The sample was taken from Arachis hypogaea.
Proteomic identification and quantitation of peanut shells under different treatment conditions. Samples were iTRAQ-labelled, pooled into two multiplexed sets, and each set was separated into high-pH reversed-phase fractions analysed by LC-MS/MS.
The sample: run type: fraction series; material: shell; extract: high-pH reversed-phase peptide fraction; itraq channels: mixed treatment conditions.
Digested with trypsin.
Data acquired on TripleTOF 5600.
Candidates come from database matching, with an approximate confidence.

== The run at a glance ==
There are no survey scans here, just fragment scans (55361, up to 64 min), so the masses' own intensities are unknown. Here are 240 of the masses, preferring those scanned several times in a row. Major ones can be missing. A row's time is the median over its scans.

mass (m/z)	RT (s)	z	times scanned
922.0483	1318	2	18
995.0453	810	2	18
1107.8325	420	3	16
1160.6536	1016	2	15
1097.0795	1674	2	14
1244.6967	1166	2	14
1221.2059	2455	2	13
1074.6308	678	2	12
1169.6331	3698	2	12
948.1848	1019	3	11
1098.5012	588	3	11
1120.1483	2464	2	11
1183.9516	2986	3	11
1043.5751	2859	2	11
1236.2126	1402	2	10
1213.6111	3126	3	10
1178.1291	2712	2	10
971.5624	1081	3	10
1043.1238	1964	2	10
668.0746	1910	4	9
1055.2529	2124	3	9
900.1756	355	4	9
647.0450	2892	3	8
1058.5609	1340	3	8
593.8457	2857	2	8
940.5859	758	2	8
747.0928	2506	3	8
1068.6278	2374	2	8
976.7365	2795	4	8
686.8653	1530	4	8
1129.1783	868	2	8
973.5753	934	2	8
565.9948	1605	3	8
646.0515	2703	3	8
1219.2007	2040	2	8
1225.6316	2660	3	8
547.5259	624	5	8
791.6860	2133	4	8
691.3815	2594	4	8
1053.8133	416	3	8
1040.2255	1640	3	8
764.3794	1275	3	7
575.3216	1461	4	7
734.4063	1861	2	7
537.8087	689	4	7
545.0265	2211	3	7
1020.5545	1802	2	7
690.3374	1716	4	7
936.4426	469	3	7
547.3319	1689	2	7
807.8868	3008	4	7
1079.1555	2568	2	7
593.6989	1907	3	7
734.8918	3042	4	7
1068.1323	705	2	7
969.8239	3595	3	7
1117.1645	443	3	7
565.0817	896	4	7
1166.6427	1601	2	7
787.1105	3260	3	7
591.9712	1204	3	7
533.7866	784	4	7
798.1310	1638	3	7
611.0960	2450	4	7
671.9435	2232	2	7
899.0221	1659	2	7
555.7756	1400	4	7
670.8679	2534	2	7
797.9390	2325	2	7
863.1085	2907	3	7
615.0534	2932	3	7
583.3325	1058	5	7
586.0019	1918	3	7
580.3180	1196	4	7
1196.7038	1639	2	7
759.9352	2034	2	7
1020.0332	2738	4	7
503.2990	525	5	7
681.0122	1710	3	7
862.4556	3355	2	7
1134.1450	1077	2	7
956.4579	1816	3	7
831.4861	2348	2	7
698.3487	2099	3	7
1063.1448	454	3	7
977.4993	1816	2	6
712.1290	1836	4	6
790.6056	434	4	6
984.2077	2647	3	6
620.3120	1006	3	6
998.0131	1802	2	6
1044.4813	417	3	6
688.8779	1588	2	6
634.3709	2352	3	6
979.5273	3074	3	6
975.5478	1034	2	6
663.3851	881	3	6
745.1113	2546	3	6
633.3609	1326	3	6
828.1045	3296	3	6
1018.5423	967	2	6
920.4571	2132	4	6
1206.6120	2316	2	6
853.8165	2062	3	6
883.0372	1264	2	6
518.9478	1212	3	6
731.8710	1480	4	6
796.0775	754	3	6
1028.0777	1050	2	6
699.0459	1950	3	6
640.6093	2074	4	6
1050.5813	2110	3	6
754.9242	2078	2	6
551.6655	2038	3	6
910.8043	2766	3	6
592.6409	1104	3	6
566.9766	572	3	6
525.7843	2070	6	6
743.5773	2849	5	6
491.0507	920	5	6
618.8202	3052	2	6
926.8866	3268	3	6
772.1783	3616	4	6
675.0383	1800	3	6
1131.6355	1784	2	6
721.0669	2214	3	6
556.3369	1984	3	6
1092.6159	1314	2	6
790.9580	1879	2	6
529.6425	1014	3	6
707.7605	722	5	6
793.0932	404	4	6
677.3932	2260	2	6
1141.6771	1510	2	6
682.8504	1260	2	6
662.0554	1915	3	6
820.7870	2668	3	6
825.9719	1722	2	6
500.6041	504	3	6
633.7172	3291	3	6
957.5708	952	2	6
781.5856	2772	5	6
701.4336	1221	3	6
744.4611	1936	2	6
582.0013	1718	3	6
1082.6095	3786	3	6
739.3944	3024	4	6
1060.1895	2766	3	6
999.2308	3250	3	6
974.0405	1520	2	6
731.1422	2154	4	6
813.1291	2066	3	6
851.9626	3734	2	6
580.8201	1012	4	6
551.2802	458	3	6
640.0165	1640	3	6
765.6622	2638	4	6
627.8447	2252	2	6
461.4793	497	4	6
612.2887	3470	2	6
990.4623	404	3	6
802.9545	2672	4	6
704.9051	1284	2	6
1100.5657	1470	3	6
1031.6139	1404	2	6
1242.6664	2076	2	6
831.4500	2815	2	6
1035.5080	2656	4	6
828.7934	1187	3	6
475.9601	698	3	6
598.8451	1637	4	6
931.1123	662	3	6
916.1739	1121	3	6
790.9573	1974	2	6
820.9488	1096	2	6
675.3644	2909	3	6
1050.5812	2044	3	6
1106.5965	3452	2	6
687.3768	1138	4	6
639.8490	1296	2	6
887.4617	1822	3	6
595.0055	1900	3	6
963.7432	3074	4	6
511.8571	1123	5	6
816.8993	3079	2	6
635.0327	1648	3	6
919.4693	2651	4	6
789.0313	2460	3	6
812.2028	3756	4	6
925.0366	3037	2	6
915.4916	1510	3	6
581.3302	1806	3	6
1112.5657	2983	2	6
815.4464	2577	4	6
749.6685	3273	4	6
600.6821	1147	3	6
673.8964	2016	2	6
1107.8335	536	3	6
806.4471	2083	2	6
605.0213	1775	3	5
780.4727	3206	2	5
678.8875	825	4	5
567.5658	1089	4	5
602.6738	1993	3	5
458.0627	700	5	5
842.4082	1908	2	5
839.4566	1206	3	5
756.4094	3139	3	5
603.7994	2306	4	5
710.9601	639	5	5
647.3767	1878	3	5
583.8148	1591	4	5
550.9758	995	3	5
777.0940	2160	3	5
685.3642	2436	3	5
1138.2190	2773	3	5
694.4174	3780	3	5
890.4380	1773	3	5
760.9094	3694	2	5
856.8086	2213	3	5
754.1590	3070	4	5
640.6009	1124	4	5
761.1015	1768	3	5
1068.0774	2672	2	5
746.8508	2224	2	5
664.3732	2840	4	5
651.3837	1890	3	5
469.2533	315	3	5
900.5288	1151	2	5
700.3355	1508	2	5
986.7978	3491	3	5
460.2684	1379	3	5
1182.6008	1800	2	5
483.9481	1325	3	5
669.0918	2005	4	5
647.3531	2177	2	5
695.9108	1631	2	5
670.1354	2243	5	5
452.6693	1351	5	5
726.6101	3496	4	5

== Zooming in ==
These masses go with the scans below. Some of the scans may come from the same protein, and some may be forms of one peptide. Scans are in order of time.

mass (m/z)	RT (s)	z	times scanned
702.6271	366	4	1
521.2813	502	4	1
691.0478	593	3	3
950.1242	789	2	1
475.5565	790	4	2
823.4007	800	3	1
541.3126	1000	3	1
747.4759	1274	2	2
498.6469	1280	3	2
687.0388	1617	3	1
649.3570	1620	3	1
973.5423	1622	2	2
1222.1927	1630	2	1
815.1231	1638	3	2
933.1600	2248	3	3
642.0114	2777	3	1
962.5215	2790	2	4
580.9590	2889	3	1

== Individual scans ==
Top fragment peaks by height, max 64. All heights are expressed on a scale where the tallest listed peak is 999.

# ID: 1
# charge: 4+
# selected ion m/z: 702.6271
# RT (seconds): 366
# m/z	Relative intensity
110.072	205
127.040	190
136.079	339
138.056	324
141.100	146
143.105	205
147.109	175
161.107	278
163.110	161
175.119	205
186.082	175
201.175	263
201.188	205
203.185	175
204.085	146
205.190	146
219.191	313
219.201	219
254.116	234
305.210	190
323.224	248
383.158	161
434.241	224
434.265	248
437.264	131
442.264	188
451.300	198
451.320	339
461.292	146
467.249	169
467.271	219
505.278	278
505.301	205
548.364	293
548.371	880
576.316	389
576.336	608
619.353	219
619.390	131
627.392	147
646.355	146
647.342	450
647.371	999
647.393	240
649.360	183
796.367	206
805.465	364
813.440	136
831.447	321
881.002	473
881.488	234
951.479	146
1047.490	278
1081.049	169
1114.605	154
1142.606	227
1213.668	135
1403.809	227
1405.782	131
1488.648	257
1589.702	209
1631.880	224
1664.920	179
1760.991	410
Matched peaks: y1 (451.320), y2 (548.371), y5 (805.465), y11 (1760.991), y11 2+ (881.002), b2 (505.301), b3 (576.336), b4 (647.371), b6 (831.447), b6-H2O (813.440), intact tag (305.210)
Top hit: (itraq8)-EAAAPSSEPPK(itraq8)EAEGEAPK(itraq8)
Estimated probability: 0.90
Could also be: n/a
Source protein: Nodulin-related protein 1 (Ahy_B03g062506, A0A444ZUV7)

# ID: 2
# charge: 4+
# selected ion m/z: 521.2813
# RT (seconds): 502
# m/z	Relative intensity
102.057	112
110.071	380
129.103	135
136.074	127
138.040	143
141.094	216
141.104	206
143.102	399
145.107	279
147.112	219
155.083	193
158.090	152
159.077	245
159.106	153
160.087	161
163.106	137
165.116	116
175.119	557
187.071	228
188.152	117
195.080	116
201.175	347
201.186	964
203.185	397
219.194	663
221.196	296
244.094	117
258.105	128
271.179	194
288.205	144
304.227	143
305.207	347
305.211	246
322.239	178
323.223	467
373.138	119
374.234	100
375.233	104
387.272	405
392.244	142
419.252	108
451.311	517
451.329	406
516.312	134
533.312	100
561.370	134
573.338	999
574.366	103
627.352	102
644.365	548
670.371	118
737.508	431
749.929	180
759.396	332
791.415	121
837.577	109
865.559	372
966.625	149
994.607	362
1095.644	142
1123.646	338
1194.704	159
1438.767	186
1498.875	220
Matched peaks: y1 (175.119), y2 (288.205), y3 (387.272), y4 (516.312), y5 (573.338), y6 (644.365), y7 (759.396), b1 (737.508), b2 (865.559), b3 (994.607), b4 (1123.646), b5 (1194.704), b7 (1438.767), y1-NH3 (158.090), y2-NH3 (271.179), y6-NH3 (627.352), a2 (837.577), a3 (966.625), internal AGE (258.105), intact tag (305.211)
Top hit: (itraq8)-K(itraq8)QEEAEN(deam)AGEVLR
Estimated probability: 0.98
Could also be: n/a
Source protein: ACT domain-containing protein (Ahy_B03g068763, A0A445AAT5)

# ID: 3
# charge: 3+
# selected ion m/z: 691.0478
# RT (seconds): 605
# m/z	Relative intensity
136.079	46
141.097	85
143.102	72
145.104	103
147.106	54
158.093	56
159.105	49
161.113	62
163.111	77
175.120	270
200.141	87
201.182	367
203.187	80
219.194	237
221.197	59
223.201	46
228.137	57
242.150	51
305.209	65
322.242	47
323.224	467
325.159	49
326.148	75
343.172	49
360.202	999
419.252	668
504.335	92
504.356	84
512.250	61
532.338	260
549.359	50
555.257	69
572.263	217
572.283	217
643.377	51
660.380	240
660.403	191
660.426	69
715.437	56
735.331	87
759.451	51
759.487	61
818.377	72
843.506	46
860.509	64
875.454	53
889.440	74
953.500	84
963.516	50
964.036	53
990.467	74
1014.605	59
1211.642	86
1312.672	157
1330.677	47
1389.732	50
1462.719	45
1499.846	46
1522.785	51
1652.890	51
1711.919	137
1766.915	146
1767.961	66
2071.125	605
Matched peaks: none
Top hit: unidentified

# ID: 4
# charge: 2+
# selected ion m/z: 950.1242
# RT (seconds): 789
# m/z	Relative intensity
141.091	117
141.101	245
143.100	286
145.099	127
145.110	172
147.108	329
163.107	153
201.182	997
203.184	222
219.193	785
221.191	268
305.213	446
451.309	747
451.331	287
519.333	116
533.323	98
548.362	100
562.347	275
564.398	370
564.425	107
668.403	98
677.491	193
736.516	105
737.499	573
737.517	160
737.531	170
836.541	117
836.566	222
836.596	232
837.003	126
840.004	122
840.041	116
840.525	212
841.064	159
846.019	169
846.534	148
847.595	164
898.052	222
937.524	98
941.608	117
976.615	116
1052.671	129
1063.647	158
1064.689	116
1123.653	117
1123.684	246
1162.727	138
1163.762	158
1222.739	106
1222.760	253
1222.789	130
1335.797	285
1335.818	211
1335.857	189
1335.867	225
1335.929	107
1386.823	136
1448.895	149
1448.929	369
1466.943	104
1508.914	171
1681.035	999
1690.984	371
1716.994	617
Matched peaks: y2 (564.398), y3 (677.491), y5 (847.595), y6 (976.615), y7 (1063.647), y8 (1162.727), b1 (737.517), b2 (836.566), b4 (1052.671), b5 (1123.684), b5 2+ (562.347), b6 (1222.760), b7 (1335.857), b8 (1448.929), p-NH3 2+ (941.608), intact tag (305.213)
Top hit: (itraq8)-K(itraq8)VSEAVILK(itraq8)
Estimated probability: 0.99
Could also be: n/a
Source protein: ACT domain-containing protein (Ahy_B03g068763, A0A445AAT5)

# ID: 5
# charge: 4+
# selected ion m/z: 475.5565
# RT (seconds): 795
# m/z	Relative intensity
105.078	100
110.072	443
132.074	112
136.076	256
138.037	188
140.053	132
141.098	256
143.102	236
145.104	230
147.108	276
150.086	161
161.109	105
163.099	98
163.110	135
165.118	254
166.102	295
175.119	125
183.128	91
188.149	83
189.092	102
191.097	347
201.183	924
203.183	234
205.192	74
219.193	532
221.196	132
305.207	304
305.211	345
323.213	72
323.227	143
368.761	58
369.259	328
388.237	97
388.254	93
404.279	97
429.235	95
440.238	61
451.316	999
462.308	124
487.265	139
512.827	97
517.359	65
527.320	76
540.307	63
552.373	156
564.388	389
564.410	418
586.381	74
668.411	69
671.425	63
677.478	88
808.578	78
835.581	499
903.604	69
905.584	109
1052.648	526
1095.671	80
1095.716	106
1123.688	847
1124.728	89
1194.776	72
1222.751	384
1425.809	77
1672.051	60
Same neutral mass as scan 4, in a different charge state and at about the same time. The peaks in common include that scan's b4, b5, b6 and y3.
Matched peaks: y1 (451.316), y3 (677.478), b1 2+ (369.259), b3 2+ (462.308), b4 (1052.648), b5 (1123.688), b6 (1222.751), a2 (808.578), intact tag (305.211)
Top hit: (itraq8)-K(itraq8)VSEAVILK(itraq8)
Estimated probability: 0.99
Could also be: n/a
Source protein: ACT domain-containing protein (Ahy_B03g068763, A0A445AAT5)

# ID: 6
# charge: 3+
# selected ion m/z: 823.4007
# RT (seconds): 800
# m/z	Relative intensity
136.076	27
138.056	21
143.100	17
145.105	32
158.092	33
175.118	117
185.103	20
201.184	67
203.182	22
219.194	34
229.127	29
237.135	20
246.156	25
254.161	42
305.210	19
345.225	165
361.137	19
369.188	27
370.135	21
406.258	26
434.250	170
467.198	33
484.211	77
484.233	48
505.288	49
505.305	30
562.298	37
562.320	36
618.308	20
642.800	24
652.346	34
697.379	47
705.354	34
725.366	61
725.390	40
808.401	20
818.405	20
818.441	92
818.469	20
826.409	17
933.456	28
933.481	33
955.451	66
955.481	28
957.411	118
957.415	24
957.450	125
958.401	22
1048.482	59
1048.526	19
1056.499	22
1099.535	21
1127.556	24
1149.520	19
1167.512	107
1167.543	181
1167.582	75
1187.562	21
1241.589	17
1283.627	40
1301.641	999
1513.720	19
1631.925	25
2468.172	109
Matched peaks: y1 (175.118), y2 (246.156), y3 (345.225), y7 (705.354), y8 (818.441), y9 (933.456), y10 (1048.482), y12 (1301.641), y14 (1513.720), b1 (434.250), b2 (505.288), b3 (562.320), b4 (725.366), b5 (826.409), b6 (955.481), b8 (1167.543), y1-NH3 (158.092), y2-NH3 (229.127), y11-NH3 (1187.562), y12-H2O (1283.627), y12-NH3 2+ (642.800), b5-H2O (808.401), b8-H2O (1149.520), a1 (406.258), a4 (697.379), p (2468.172), internal PR (254.161), internal SGTD (361.137), internal DPR (369.188), internal DPRD (484.211), imm(Y) (136.076), intact tag (305.210)
Top hit: (itraq8)-EAGYTEPDPRDDLSGTDVAR
Estimated probability: 0.99
Could also be: n/a
Source protein: ACT domain-containing protein (Ahy_B03g068763, A0A445AAT5)

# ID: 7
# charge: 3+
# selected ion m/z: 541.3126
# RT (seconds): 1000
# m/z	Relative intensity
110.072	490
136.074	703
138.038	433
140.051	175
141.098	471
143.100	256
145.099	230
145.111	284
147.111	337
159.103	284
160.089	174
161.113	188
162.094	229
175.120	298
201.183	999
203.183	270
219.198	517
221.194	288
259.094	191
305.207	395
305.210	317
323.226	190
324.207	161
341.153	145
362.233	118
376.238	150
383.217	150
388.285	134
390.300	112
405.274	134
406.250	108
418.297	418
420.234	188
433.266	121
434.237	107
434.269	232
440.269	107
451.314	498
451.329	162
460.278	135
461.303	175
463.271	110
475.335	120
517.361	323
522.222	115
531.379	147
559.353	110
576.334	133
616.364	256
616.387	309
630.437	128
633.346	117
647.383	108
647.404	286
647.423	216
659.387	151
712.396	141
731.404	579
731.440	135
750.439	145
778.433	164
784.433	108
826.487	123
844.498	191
Matched peaks: y1 (175.120), y5 (559.353), y6 (616.387), y7 (731.404), y8 (844.498), b3 (647.404), b3 2+ (324.207), b4 (778.433), y8-H2O (826.487)
Top hit: K(itraq8)VDMLDGVSVVR
Estimated probability: 0.70
Could also be: n/a
Source protein: a variant or close relative of Large ribosomal subunit protein uL6 alpha-beta domain-containing protein (Ahy_A04g020925, A0A445DIT9), if the peptide is right

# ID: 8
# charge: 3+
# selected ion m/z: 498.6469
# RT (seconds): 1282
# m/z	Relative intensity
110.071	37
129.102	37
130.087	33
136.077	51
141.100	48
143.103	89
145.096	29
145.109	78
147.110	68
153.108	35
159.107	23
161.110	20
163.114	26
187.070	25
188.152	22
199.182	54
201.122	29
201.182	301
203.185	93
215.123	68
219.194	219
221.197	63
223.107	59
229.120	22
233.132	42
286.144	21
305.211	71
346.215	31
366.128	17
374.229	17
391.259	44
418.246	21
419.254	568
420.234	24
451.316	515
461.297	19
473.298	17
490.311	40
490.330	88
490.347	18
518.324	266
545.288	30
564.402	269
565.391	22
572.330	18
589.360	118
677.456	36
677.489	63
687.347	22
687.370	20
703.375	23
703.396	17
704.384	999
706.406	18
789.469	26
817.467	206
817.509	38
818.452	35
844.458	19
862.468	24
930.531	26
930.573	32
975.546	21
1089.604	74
Matched peaks: y1 (451.316), y2 (564.402), y3 (677.489), b1 (419.254), b2 (518.324), b3 (589.360), b4 (704.384), b5 (817.467), b3-NH3 (572.330), b4-NH3 (687.370), a1 (391.259), a2 (490.330), internal AD (187.070), internal DI-CO (201.122), internal DI (229.120), intact tag (305.211)
Top hit: (itraq8)-NVADIIIK(itraq8)
Estimated probability: 0.99
Could also be: n/a
Source protein: ACT domain-containing protein (Ahy_B03g068763, A0A445AAT5)

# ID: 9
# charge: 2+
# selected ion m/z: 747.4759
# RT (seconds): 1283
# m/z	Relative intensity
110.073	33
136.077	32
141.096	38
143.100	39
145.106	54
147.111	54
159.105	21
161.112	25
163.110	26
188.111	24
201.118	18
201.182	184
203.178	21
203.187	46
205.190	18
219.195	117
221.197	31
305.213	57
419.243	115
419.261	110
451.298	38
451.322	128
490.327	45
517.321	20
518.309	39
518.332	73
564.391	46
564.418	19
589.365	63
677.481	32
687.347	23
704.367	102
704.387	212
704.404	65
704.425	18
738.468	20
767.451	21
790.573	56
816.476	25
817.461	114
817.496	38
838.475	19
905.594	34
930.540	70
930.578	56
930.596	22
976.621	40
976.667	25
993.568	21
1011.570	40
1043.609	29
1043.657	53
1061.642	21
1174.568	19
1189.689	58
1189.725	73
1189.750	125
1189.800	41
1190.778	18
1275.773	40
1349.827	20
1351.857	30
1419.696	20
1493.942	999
Same neutral mass as scan 8, at another charge and at about the same time. Shared peaks include that scan's b1, b2, b3, b4, b5, y1, y2 and y3.
Matched peaks: y1 (451.322), y2 (564.391), y3 (677.481), y4 (790.573), y5 (905.594), y6 (976.621), b1 (419.261), b2 (518.332), b3 (589.365), b4 (704.387), b5 (817.461), b6 (930.540), b7 (1043.657), a2 (490.327), p-H2O 2+ (738.468), p (1493.942), intact tag (305.213)
Top hit: (itraq8)-NVADIIIK(itraq8)
Estimated probability: 0.99
Could also be: n/a
Source protein: ACT domain-containing protein (Ahy_B03g068763, A0A445AAT5)

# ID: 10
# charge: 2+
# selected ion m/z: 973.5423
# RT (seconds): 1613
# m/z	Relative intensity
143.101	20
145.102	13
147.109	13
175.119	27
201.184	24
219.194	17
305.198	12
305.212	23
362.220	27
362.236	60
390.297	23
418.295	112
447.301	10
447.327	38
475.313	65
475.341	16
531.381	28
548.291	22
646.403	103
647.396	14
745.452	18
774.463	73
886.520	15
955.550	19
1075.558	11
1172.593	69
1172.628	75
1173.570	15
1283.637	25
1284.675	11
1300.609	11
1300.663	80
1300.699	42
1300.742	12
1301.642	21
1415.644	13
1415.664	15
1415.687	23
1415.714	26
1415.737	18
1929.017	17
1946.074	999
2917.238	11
Matched peaks: y1 (175.119), y4 (548.291), y9 (1075.558), y10 (1172.593), y11 (1300.663), y12 (1415.687), b1 (418.295), b2 (531.381), b3 (646.403), b4 (774.463), y11-NH3 (1283.637), a1 (390.297), intact tag (305.212)
Top hit: (itraq8)-ILDQPGQQTIMLER
Estimated probability: 0.99
Could also be: n/a
Source protein: Mitochondrial glycoprotein (Ahy_B07g087860, A0A444YD64)

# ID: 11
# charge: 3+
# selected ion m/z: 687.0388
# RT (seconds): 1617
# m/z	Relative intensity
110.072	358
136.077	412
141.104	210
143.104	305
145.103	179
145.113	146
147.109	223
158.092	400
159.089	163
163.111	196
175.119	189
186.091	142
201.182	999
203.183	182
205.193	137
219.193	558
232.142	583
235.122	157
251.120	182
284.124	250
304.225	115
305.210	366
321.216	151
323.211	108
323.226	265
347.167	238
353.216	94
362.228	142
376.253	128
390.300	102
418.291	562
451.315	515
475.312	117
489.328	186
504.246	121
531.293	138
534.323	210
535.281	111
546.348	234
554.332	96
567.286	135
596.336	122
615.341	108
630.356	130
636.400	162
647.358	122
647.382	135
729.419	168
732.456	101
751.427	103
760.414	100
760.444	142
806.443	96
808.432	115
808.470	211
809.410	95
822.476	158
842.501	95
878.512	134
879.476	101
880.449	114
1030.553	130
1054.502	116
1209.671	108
Matched peaks: y1 (451.315), y3 (636.400), y4 (751.427), b1 (418.291), b2 (489.328), b3 (546.348), b5 (808.432), b6 (879.476), a1 (390.300), intact tag (305.210)
Top hit: (itraq8)-LAGFN(deam)AFGGPADANK(itraq8)
Estimated probability: 0.45
Could also be: (itraq8)-LAGFNAFGGPADANK(itraq8) with an M+1 precursor, 0.45
Source protein: Phosphoglycolate phosphatase (Ahy_A04g021029, A0A445DJ24)

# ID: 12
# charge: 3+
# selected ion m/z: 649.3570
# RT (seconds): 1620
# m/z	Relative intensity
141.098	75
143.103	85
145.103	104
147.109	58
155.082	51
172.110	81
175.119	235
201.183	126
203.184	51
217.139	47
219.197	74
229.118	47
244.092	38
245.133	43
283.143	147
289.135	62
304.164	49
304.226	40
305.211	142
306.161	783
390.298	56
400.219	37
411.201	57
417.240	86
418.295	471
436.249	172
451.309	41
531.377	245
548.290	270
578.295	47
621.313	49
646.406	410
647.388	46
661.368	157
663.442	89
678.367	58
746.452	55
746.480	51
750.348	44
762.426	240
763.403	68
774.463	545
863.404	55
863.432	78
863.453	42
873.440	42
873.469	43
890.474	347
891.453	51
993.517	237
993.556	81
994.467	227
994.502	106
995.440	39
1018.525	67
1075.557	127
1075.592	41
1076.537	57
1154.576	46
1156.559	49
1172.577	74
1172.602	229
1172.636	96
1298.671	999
The same neutral mass as scan 10, at another charge and at about the same time. Recurring here: scan 10's b1, b2, b3, b4, y1, y4, y9 and y10.
Matched peaks: y1 (175.119), y2 (304.164), y3 (417.240), y4 (548.290), y5 (661.368), y6 (762.426), y7 (890.474), y8 (1018.525), y9 (1075.557), y10 (1172.602), b1 (418.295), b2 (531.377), b3 (646.406), b4 (774.463), y3-NH3 (400.219), y7-NH3 (873.440), y10-H2O (1154.576), y10-NH3 2+ (578.295), a1 (390.298), internal PG (155.082), internal LD (229.118), internal DQ (244.092), internal IM (245.133), intact tag (305.211)
Top hit: (itraq8)-ILDQPGQQTIMLER
Estimated probability: 0.99
Could also be: n/a
Source protein: Mitochondrial glycoprotein (Ahy_B07g087860, A0A444YD64)

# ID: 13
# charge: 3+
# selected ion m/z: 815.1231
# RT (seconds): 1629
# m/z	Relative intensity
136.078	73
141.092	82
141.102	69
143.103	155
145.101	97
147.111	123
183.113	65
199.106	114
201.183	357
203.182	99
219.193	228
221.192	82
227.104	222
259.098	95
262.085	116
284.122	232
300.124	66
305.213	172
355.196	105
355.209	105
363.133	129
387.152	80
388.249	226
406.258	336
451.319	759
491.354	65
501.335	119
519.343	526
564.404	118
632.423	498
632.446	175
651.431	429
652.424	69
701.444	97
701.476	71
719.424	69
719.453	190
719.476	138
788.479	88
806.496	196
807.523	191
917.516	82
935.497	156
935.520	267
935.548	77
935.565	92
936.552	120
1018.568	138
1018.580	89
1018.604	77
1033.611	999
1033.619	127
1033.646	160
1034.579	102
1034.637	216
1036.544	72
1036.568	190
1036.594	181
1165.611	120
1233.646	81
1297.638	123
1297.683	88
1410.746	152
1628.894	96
Matched peaks: y1 (451.319), y2 (564.404), y3 (651.431), y5 (807.523), y6 (936.552), y7 (1033.619), b1 (406.258), b2 (519.343), b3 (632.423), b4 (719.453), b5 (806.496), b6 (935.548), b7 (1036.594), b9 (1297.683), b10 (1410.746), b2-H2O (501.335), b4-H2O (701.444), b5-H2O (788.479), b6-H2O (917.516), b7-H2O (1018.568), b8-H2O (1165.611), a2 (491.354), internal PE-CO (199.106), internal PE (227.104), internal M(ox)N (262.085), internal PEG (284.122), internal TM(ox)N (363.133), intact tag (305.213)
Top hit: (itraq8)-TILSSETM(ox)NIPEGVSIK(itraq8)
Estimated probability: 0.99
Could also be: n/a
Source protein: Large ribosomal subunit protein uL6 alpha-beta domain-containing protein (Ahy_A04g020925, A0A445DIT9)

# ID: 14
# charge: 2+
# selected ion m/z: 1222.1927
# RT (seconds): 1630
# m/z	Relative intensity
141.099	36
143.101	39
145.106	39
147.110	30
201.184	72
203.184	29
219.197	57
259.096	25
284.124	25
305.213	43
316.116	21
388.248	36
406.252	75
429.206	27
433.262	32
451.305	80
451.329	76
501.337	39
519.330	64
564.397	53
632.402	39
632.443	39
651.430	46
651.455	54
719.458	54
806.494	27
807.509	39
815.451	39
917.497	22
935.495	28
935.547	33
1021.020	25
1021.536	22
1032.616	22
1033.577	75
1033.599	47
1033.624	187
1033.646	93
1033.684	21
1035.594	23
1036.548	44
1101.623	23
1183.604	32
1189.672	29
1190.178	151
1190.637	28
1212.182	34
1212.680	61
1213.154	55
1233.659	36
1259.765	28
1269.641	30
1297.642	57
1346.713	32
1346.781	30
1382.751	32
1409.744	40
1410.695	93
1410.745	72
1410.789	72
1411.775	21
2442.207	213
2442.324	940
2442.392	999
The same neutral mass as scan 13, at another charge and at about the same time. The peaks in common include scan 13's b4, b5, b6, b10, y2, y3, y5 and y7.
Matched peaks: y2 (564.397), y3 (651.430), y5 (807.509), y7 (1033.624), b1 (406.252), b4 (719.458), b5 (806.494), b6 (935.547), b8 (1183.604), b9 (1297.642), b10 (1410.745), b2-H2O (501.337), b9-CH4SO (1233.659), a10 (1382.751), p-CH4SO 2+ (1190.178), p-H2O 2+ (1213.154), intact tag (305.213)
Top hit: (itraq8)-TILSSETM(ox)NIPEGVSIK(itraq8)
Estimated probability: 0.90
Could also be: n/a
Source protein: Large ribosomal subunit protein uL6 alpha-beta domain-containing protein (Ahy_A04g020925, A0A445DIT9)

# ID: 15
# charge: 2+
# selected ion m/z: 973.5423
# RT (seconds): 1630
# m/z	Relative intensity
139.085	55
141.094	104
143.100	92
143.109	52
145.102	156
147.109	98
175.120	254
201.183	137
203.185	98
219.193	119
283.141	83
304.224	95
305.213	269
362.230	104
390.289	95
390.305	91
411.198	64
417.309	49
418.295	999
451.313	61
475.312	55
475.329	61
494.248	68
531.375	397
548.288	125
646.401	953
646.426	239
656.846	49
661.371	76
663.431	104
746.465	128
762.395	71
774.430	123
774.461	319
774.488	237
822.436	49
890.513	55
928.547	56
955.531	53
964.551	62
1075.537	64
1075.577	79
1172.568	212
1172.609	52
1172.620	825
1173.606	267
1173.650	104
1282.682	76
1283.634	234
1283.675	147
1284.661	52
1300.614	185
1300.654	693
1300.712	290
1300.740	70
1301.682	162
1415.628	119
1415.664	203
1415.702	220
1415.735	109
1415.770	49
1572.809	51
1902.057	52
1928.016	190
The same precursor as scan 10 and at about the same time. The peaks in common include scan 10's b3, b4, y1, y4, y9, y10, y11 and y12.
Matched peaks: y1 (175.120), y4 (548.288), y5 (661.371), y9 (1075.537), y10 (1172.609), y11 (1300.654), y12 (1415.702), b1 (418.295), b2 (531.375), b3 (646.401), b4 (774.461), b6 (928.547), y11-H2O (1282.682), y11-NH3 (1283.634), a1 (390.305), a4 (746.465), p-H2O 2+ (964.551), internal QPG (283.141), internal QPGQ (411.198), intact tag (305.213)
Top hit: (itraq8)-ILDQPGQQTIMLER
Estimated probability: 0.99
Could also be: n/a
Source protein: Mitochondrial glycoprotein (Ahy_B07g087860, A0A444YD64)

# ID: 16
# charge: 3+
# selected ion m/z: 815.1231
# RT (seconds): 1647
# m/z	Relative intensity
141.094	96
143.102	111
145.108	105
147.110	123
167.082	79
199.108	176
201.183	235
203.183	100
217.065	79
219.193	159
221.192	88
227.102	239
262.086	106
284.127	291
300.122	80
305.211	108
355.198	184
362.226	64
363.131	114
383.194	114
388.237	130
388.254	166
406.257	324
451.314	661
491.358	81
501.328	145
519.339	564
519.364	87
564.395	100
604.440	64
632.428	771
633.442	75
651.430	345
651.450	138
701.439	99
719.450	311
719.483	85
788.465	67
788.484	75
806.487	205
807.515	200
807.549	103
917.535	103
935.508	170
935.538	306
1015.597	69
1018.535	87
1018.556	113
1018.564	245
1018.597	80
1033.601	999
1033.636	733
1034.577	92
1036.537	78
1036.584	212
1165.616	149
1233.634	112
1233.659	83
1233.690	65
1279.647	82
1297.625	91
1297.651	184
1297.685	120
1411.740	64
Same precursor as scan 13 and at about the same time. Shared peaks include scan 13's b5, b6, b7, y1, y2, y3, y5 and y7.
Matched peaks: y1 (451.314), y2 (564.395), y3 (651.430), y5 (807.515), y7 (1033.601), b1 (406.257), b2 (519.339), b3 (632.428), b4 (719.450), b5 (806.487), b6 (935.538), b7 (1036.584), b9 (1297.651), y7-H2O (1015.597), b2-H2O (501.328), b4-H2O (701.439), b5-H2O (788.484), b6-H2O (917.535), b7-H2O (1018.564), b8-H2O (1165.616), b9-CH4SO (1233.659), b9-H2O (1279.647), a3 (604.440), internal PE-CO (199.108), internal PE (227.102), internal M(ox)N (262.086), internal TM(ox)N (363.131), intact tag (305.211)
Top hit: (itraq8)-TILSSETM(ox)NIPEGVSIK(itraq8)
Estimated probability: 0.99
Could also be: n/a
Source protein: Large ribosomal subunit protein uL6 alpha-beta domain-containing protein (Ahy_A04g020925, A0A445DIT9)

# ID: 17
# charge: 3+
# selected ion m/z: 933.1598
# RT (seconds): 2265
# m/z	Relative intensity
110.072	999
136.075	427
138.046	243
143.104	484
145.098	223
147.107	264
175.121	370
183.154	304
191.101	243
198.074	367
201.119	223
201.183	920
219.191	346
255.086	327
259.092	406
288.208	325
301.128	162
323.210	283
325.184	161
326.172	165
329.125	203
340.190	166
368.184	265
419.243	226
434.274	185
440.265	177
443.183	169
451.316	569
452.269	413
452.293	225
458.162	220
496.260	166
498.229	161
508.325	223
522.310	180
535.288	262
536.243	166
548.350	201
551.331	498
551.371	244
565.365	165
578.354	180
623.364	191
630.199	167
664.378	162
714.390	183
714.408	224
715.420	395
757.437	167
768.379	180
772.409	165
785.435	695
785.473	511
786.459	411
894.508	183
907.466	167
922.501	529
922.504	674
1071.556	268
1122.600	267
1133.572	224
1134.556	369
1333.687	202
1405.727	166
Matched peaks: y1 (175.121), y2 (288.208), y10 (1133.572), y12 (1333.687), b3 (714.408), b4 (785.435), b5 (922.504), b6 2+ (535.288), b18 2+ (1134.556), a5 (894.508), internal PIN (325.184), imm(H) (110.072), imm(Y) (136.075)
Top hit: (itraq8)-FVYAHFPINASISNNNSSIEIR
Estimated probability: 0.90
Could also be: n/a
Source protein: Large ribosomal subunit protein uL6 alpha-beta domain-containing protein (Ahy_A04g020925, A0A445DIT9)

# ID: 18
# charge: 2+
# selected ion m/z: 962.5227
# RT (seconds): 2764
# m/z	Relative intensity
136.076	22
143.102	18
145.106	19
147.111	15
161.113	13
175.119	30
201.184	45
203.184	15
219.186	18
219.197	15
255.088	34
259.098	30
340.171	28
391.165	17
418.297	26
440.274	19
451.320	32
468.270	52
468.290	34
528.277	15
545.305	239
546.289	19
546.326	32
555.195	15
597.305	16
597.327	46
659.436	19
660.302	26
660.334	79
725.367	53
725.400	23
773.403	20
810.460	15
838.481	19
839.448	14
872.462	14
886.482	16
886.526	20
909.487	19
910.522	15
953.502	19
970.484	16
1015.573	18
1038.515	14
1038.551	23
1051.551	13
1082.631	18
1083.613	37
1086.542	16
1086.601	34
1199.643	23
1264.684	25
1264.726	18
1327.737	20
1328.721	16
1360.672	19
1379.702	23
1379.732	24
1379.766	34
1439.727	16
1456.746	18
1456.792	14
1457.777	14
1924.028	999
Matched peaks: y1 (175.119), y5 (545.305), y6 (660.334), y7 (773.403), y8 (886.482), y11 (1199.643), y12 (1327.737), y13 (1456.746), b1 (468.270), b2 (597.327), b3 (725.367), b5 (909.487), b6 (1038.551), b8 (1264.726), b9 (1379.732), y5-NH3 (528.277), y13-NH3 (1439.727), a1 (440.274), p-H2O 2+ (953.502), p (1924.028), imm(Y) (136.076)
Top hit: (itraq8)-YEQIAELLN(deam)GIAER
Estimated probability: 0.99
Could also be: n/a
Source protein: Glutamate--cysteine ligase, chloroplastic (Ahy_A03g012574, A0A445DTW0)

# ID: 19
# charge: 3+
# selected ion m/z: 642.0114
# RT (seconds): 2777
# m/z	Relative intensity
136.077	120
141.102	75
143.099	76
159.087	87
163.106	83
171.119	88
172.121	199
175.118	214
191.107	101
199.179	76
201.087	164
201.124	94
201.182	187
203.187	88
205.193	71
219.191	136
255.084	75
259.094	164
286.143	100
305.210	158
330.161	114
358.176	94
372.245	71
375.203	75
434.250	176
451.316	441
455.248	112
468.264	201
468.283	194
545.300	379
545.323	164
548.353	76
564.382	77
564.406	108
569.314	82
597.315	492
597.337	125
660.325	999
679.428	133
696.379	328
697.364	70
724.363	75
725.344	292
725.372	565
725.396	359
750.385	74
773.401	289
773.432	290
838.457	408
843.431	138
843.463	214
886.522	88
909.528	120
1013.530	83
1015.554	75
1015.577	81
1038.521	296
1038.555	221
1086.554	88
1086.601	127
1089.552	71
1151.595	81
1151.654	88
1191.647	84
Same neutral mass as scan 18, in a different charge state and at about the same time. Recurring here: that scan's b2, b3, b6, y1, y5, y6 and y7.
Matched peaks: y1 (175.118), y3 (375.203), y5 (545.300), y6 (660.325), y7 (773.401), y9 (1015.554), y10 (1086.554), b1 (468.283), b2 (597.315), b3 (725.372), b4 (838.457), b6 (1038.555), y3-NH3 (358.176), a2 (569.314), imm(Y) (136.077), intact tag (305.210)
Top hit: (itraq8)-YEQIAELLN(deam)GIAER
Estimated probability: 0.99
Could also be: n/a
Source protein: Glutamate--cysteine ligase, chloroplastic (Ahy_A03g012574, A0A445DTW0)

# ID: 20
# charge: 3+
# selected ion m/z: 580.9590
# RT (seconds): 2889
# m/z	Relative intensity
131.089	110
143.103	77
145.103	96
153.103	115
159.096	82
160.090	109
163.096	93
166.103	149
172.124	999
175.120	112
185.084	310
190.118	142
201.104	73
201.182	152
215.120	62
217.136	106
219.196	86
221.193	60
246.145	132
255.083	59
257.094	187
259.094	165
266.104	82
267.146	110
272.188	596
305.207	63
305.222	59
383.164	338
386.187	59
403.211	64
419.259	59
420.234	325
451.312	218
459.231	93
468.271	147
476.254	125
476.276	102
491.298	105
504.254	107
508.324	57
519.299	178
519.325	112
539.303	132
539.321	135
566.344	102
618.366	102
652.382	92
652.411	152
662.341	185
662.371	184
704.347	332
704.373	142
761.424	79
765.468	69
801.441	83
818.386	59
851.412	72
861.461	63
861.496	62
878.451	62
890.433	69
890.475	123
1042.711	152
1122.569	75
Matched peaks: y1 (175.120), y4 (476.254), y6 (704.347), y7 (851.412), b1 (491.298), b4 (761.424), b5 (890.475), y4-NH3 (459.231)
Top hit: (itraq8)-WGNVEFPMPFGR
Estimated probability: 0.90
Could also be: n/a
Source protein: ATP citrate synthase (Ahy_B08g091301, A0A444Y1V2)

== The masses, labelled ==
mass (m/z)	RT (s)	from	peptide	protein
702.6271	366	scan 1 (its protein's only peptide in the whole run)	(itraq8)-EAAAPSSEPPK(itraq8)EAEGEAPK(itraq8)	Nodulin-related protein 1 (A0A444ZUV7) (rests on one peptide)
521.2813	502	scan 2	(itraq8)-K(itraq8)QEEAEN(deam)AGEVLR	ACT domain-containing protein (A0A445AAT5)
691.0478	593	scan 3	unassigned	-
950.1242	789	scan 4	(itraq8)-K(itraq8)VSEAVILK(itraq8)	ACT domain-containing protein (A0A445AAT5)
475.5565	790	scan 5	(itraq8)-K(itraq8)VSEAVILK(itraq8)	ACT domain-containing protein (A0A445AAT5)
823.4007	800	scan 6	(itraq8)-EAGYTEPDPRDDLSGTDVAR	ACT domain-containing protein (A0A445AAT5)
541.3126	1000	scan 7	K(itraq8)VDMLDGVSVVR (uncertain)	a variant or close relative of Large ribosomal subunit protein uL6 alpha-beta domain-containing protein (A0A445DIT9), if the peptide is right
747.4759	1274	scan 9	(itraq8)-NVADIIIK(itraq8)	ACT domain-containing protein (A0A445AAT5)
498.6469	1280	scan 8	(itraq8)-NVADIIIK(itraq8)	ACT domain-containing protein (A0A445AAT5)
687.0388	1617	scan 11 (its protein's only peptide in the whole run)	(itraq8)-LAGFN(deam)AFGGPADANK(itraq8) (uncertain)	Phosphoglycolate phosphatase (A0A445DJ24) (rests on one peptide)
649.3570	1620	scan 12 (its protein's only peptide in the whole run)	(itraq8)-ILDQPGQQTIMLER	Mitochondrial glycoprotein (A0A444YD64) (rests on one peptide)
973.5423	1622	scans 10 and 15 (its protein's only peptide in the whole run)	(itraq8)-ILDQPGQQTIMLER	Mitochondrial glycoprotein (A0A444YD64) (rests on one peptide)
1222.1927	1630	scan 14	(itraq8)-TILSSETM(ox)NIPEGVSIK(itraq8)	Large ribosomal subunit protein uL6 alpha-beta domain-containing protein (A0A445DIT9)
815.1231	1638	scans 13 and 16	(itraq8)-TILSSETM(ox)NIPEGVSIK(itraq8)	Large ribosomal subunit protein uL6 alpha-beta domain-containing protein (A0A445DIT9)
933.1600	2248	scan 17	(itraq8)-FVYAHFPINASISNNNSSIEIR	Large ribosomal subunit protein uL6 alpha-beta domain-containing protein (A0A445DIT9)
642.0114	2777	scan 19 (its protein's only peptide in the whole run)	(itraq8)-YEQIAELLN(deam)GIAER	Glutamate--cysteine ligase, chloroplastic (A0A445DTW0) (rests on one peptide)
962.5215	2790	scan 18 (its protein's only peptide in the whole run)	(itraq8)-YEQIAELLN(deam)GIAER	Glutamate--cysteine ligase, chloroplastic (A0A445DTW0) (rests on one peptide)
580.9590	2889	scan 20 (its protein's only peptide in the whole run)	(itraq8)-WGNVEFPMPFGR	ATP citrate synthase (A0A444Y1V2) (rests on one peptide)

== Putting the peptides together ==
- Scans 2, 4, 5, 6, 8 and 9: 4 peptides of ACT domain-containing protein (Ahy_B03g068763, A0A445AAT5). These scans cover residues 109-116, 340-348, 772-791 and 842-854 of its 932 residues.
- Scans 13, 14, 16 and 17: 2 peptides of Large ribosomal subunit protein uL6 alpha-beta domain-containing protein (Ahy_A04g020925, A0A445DIT9). These scans cover residues 3-19 and 96-117 of its 192 residues. Scan 7 may belong here too.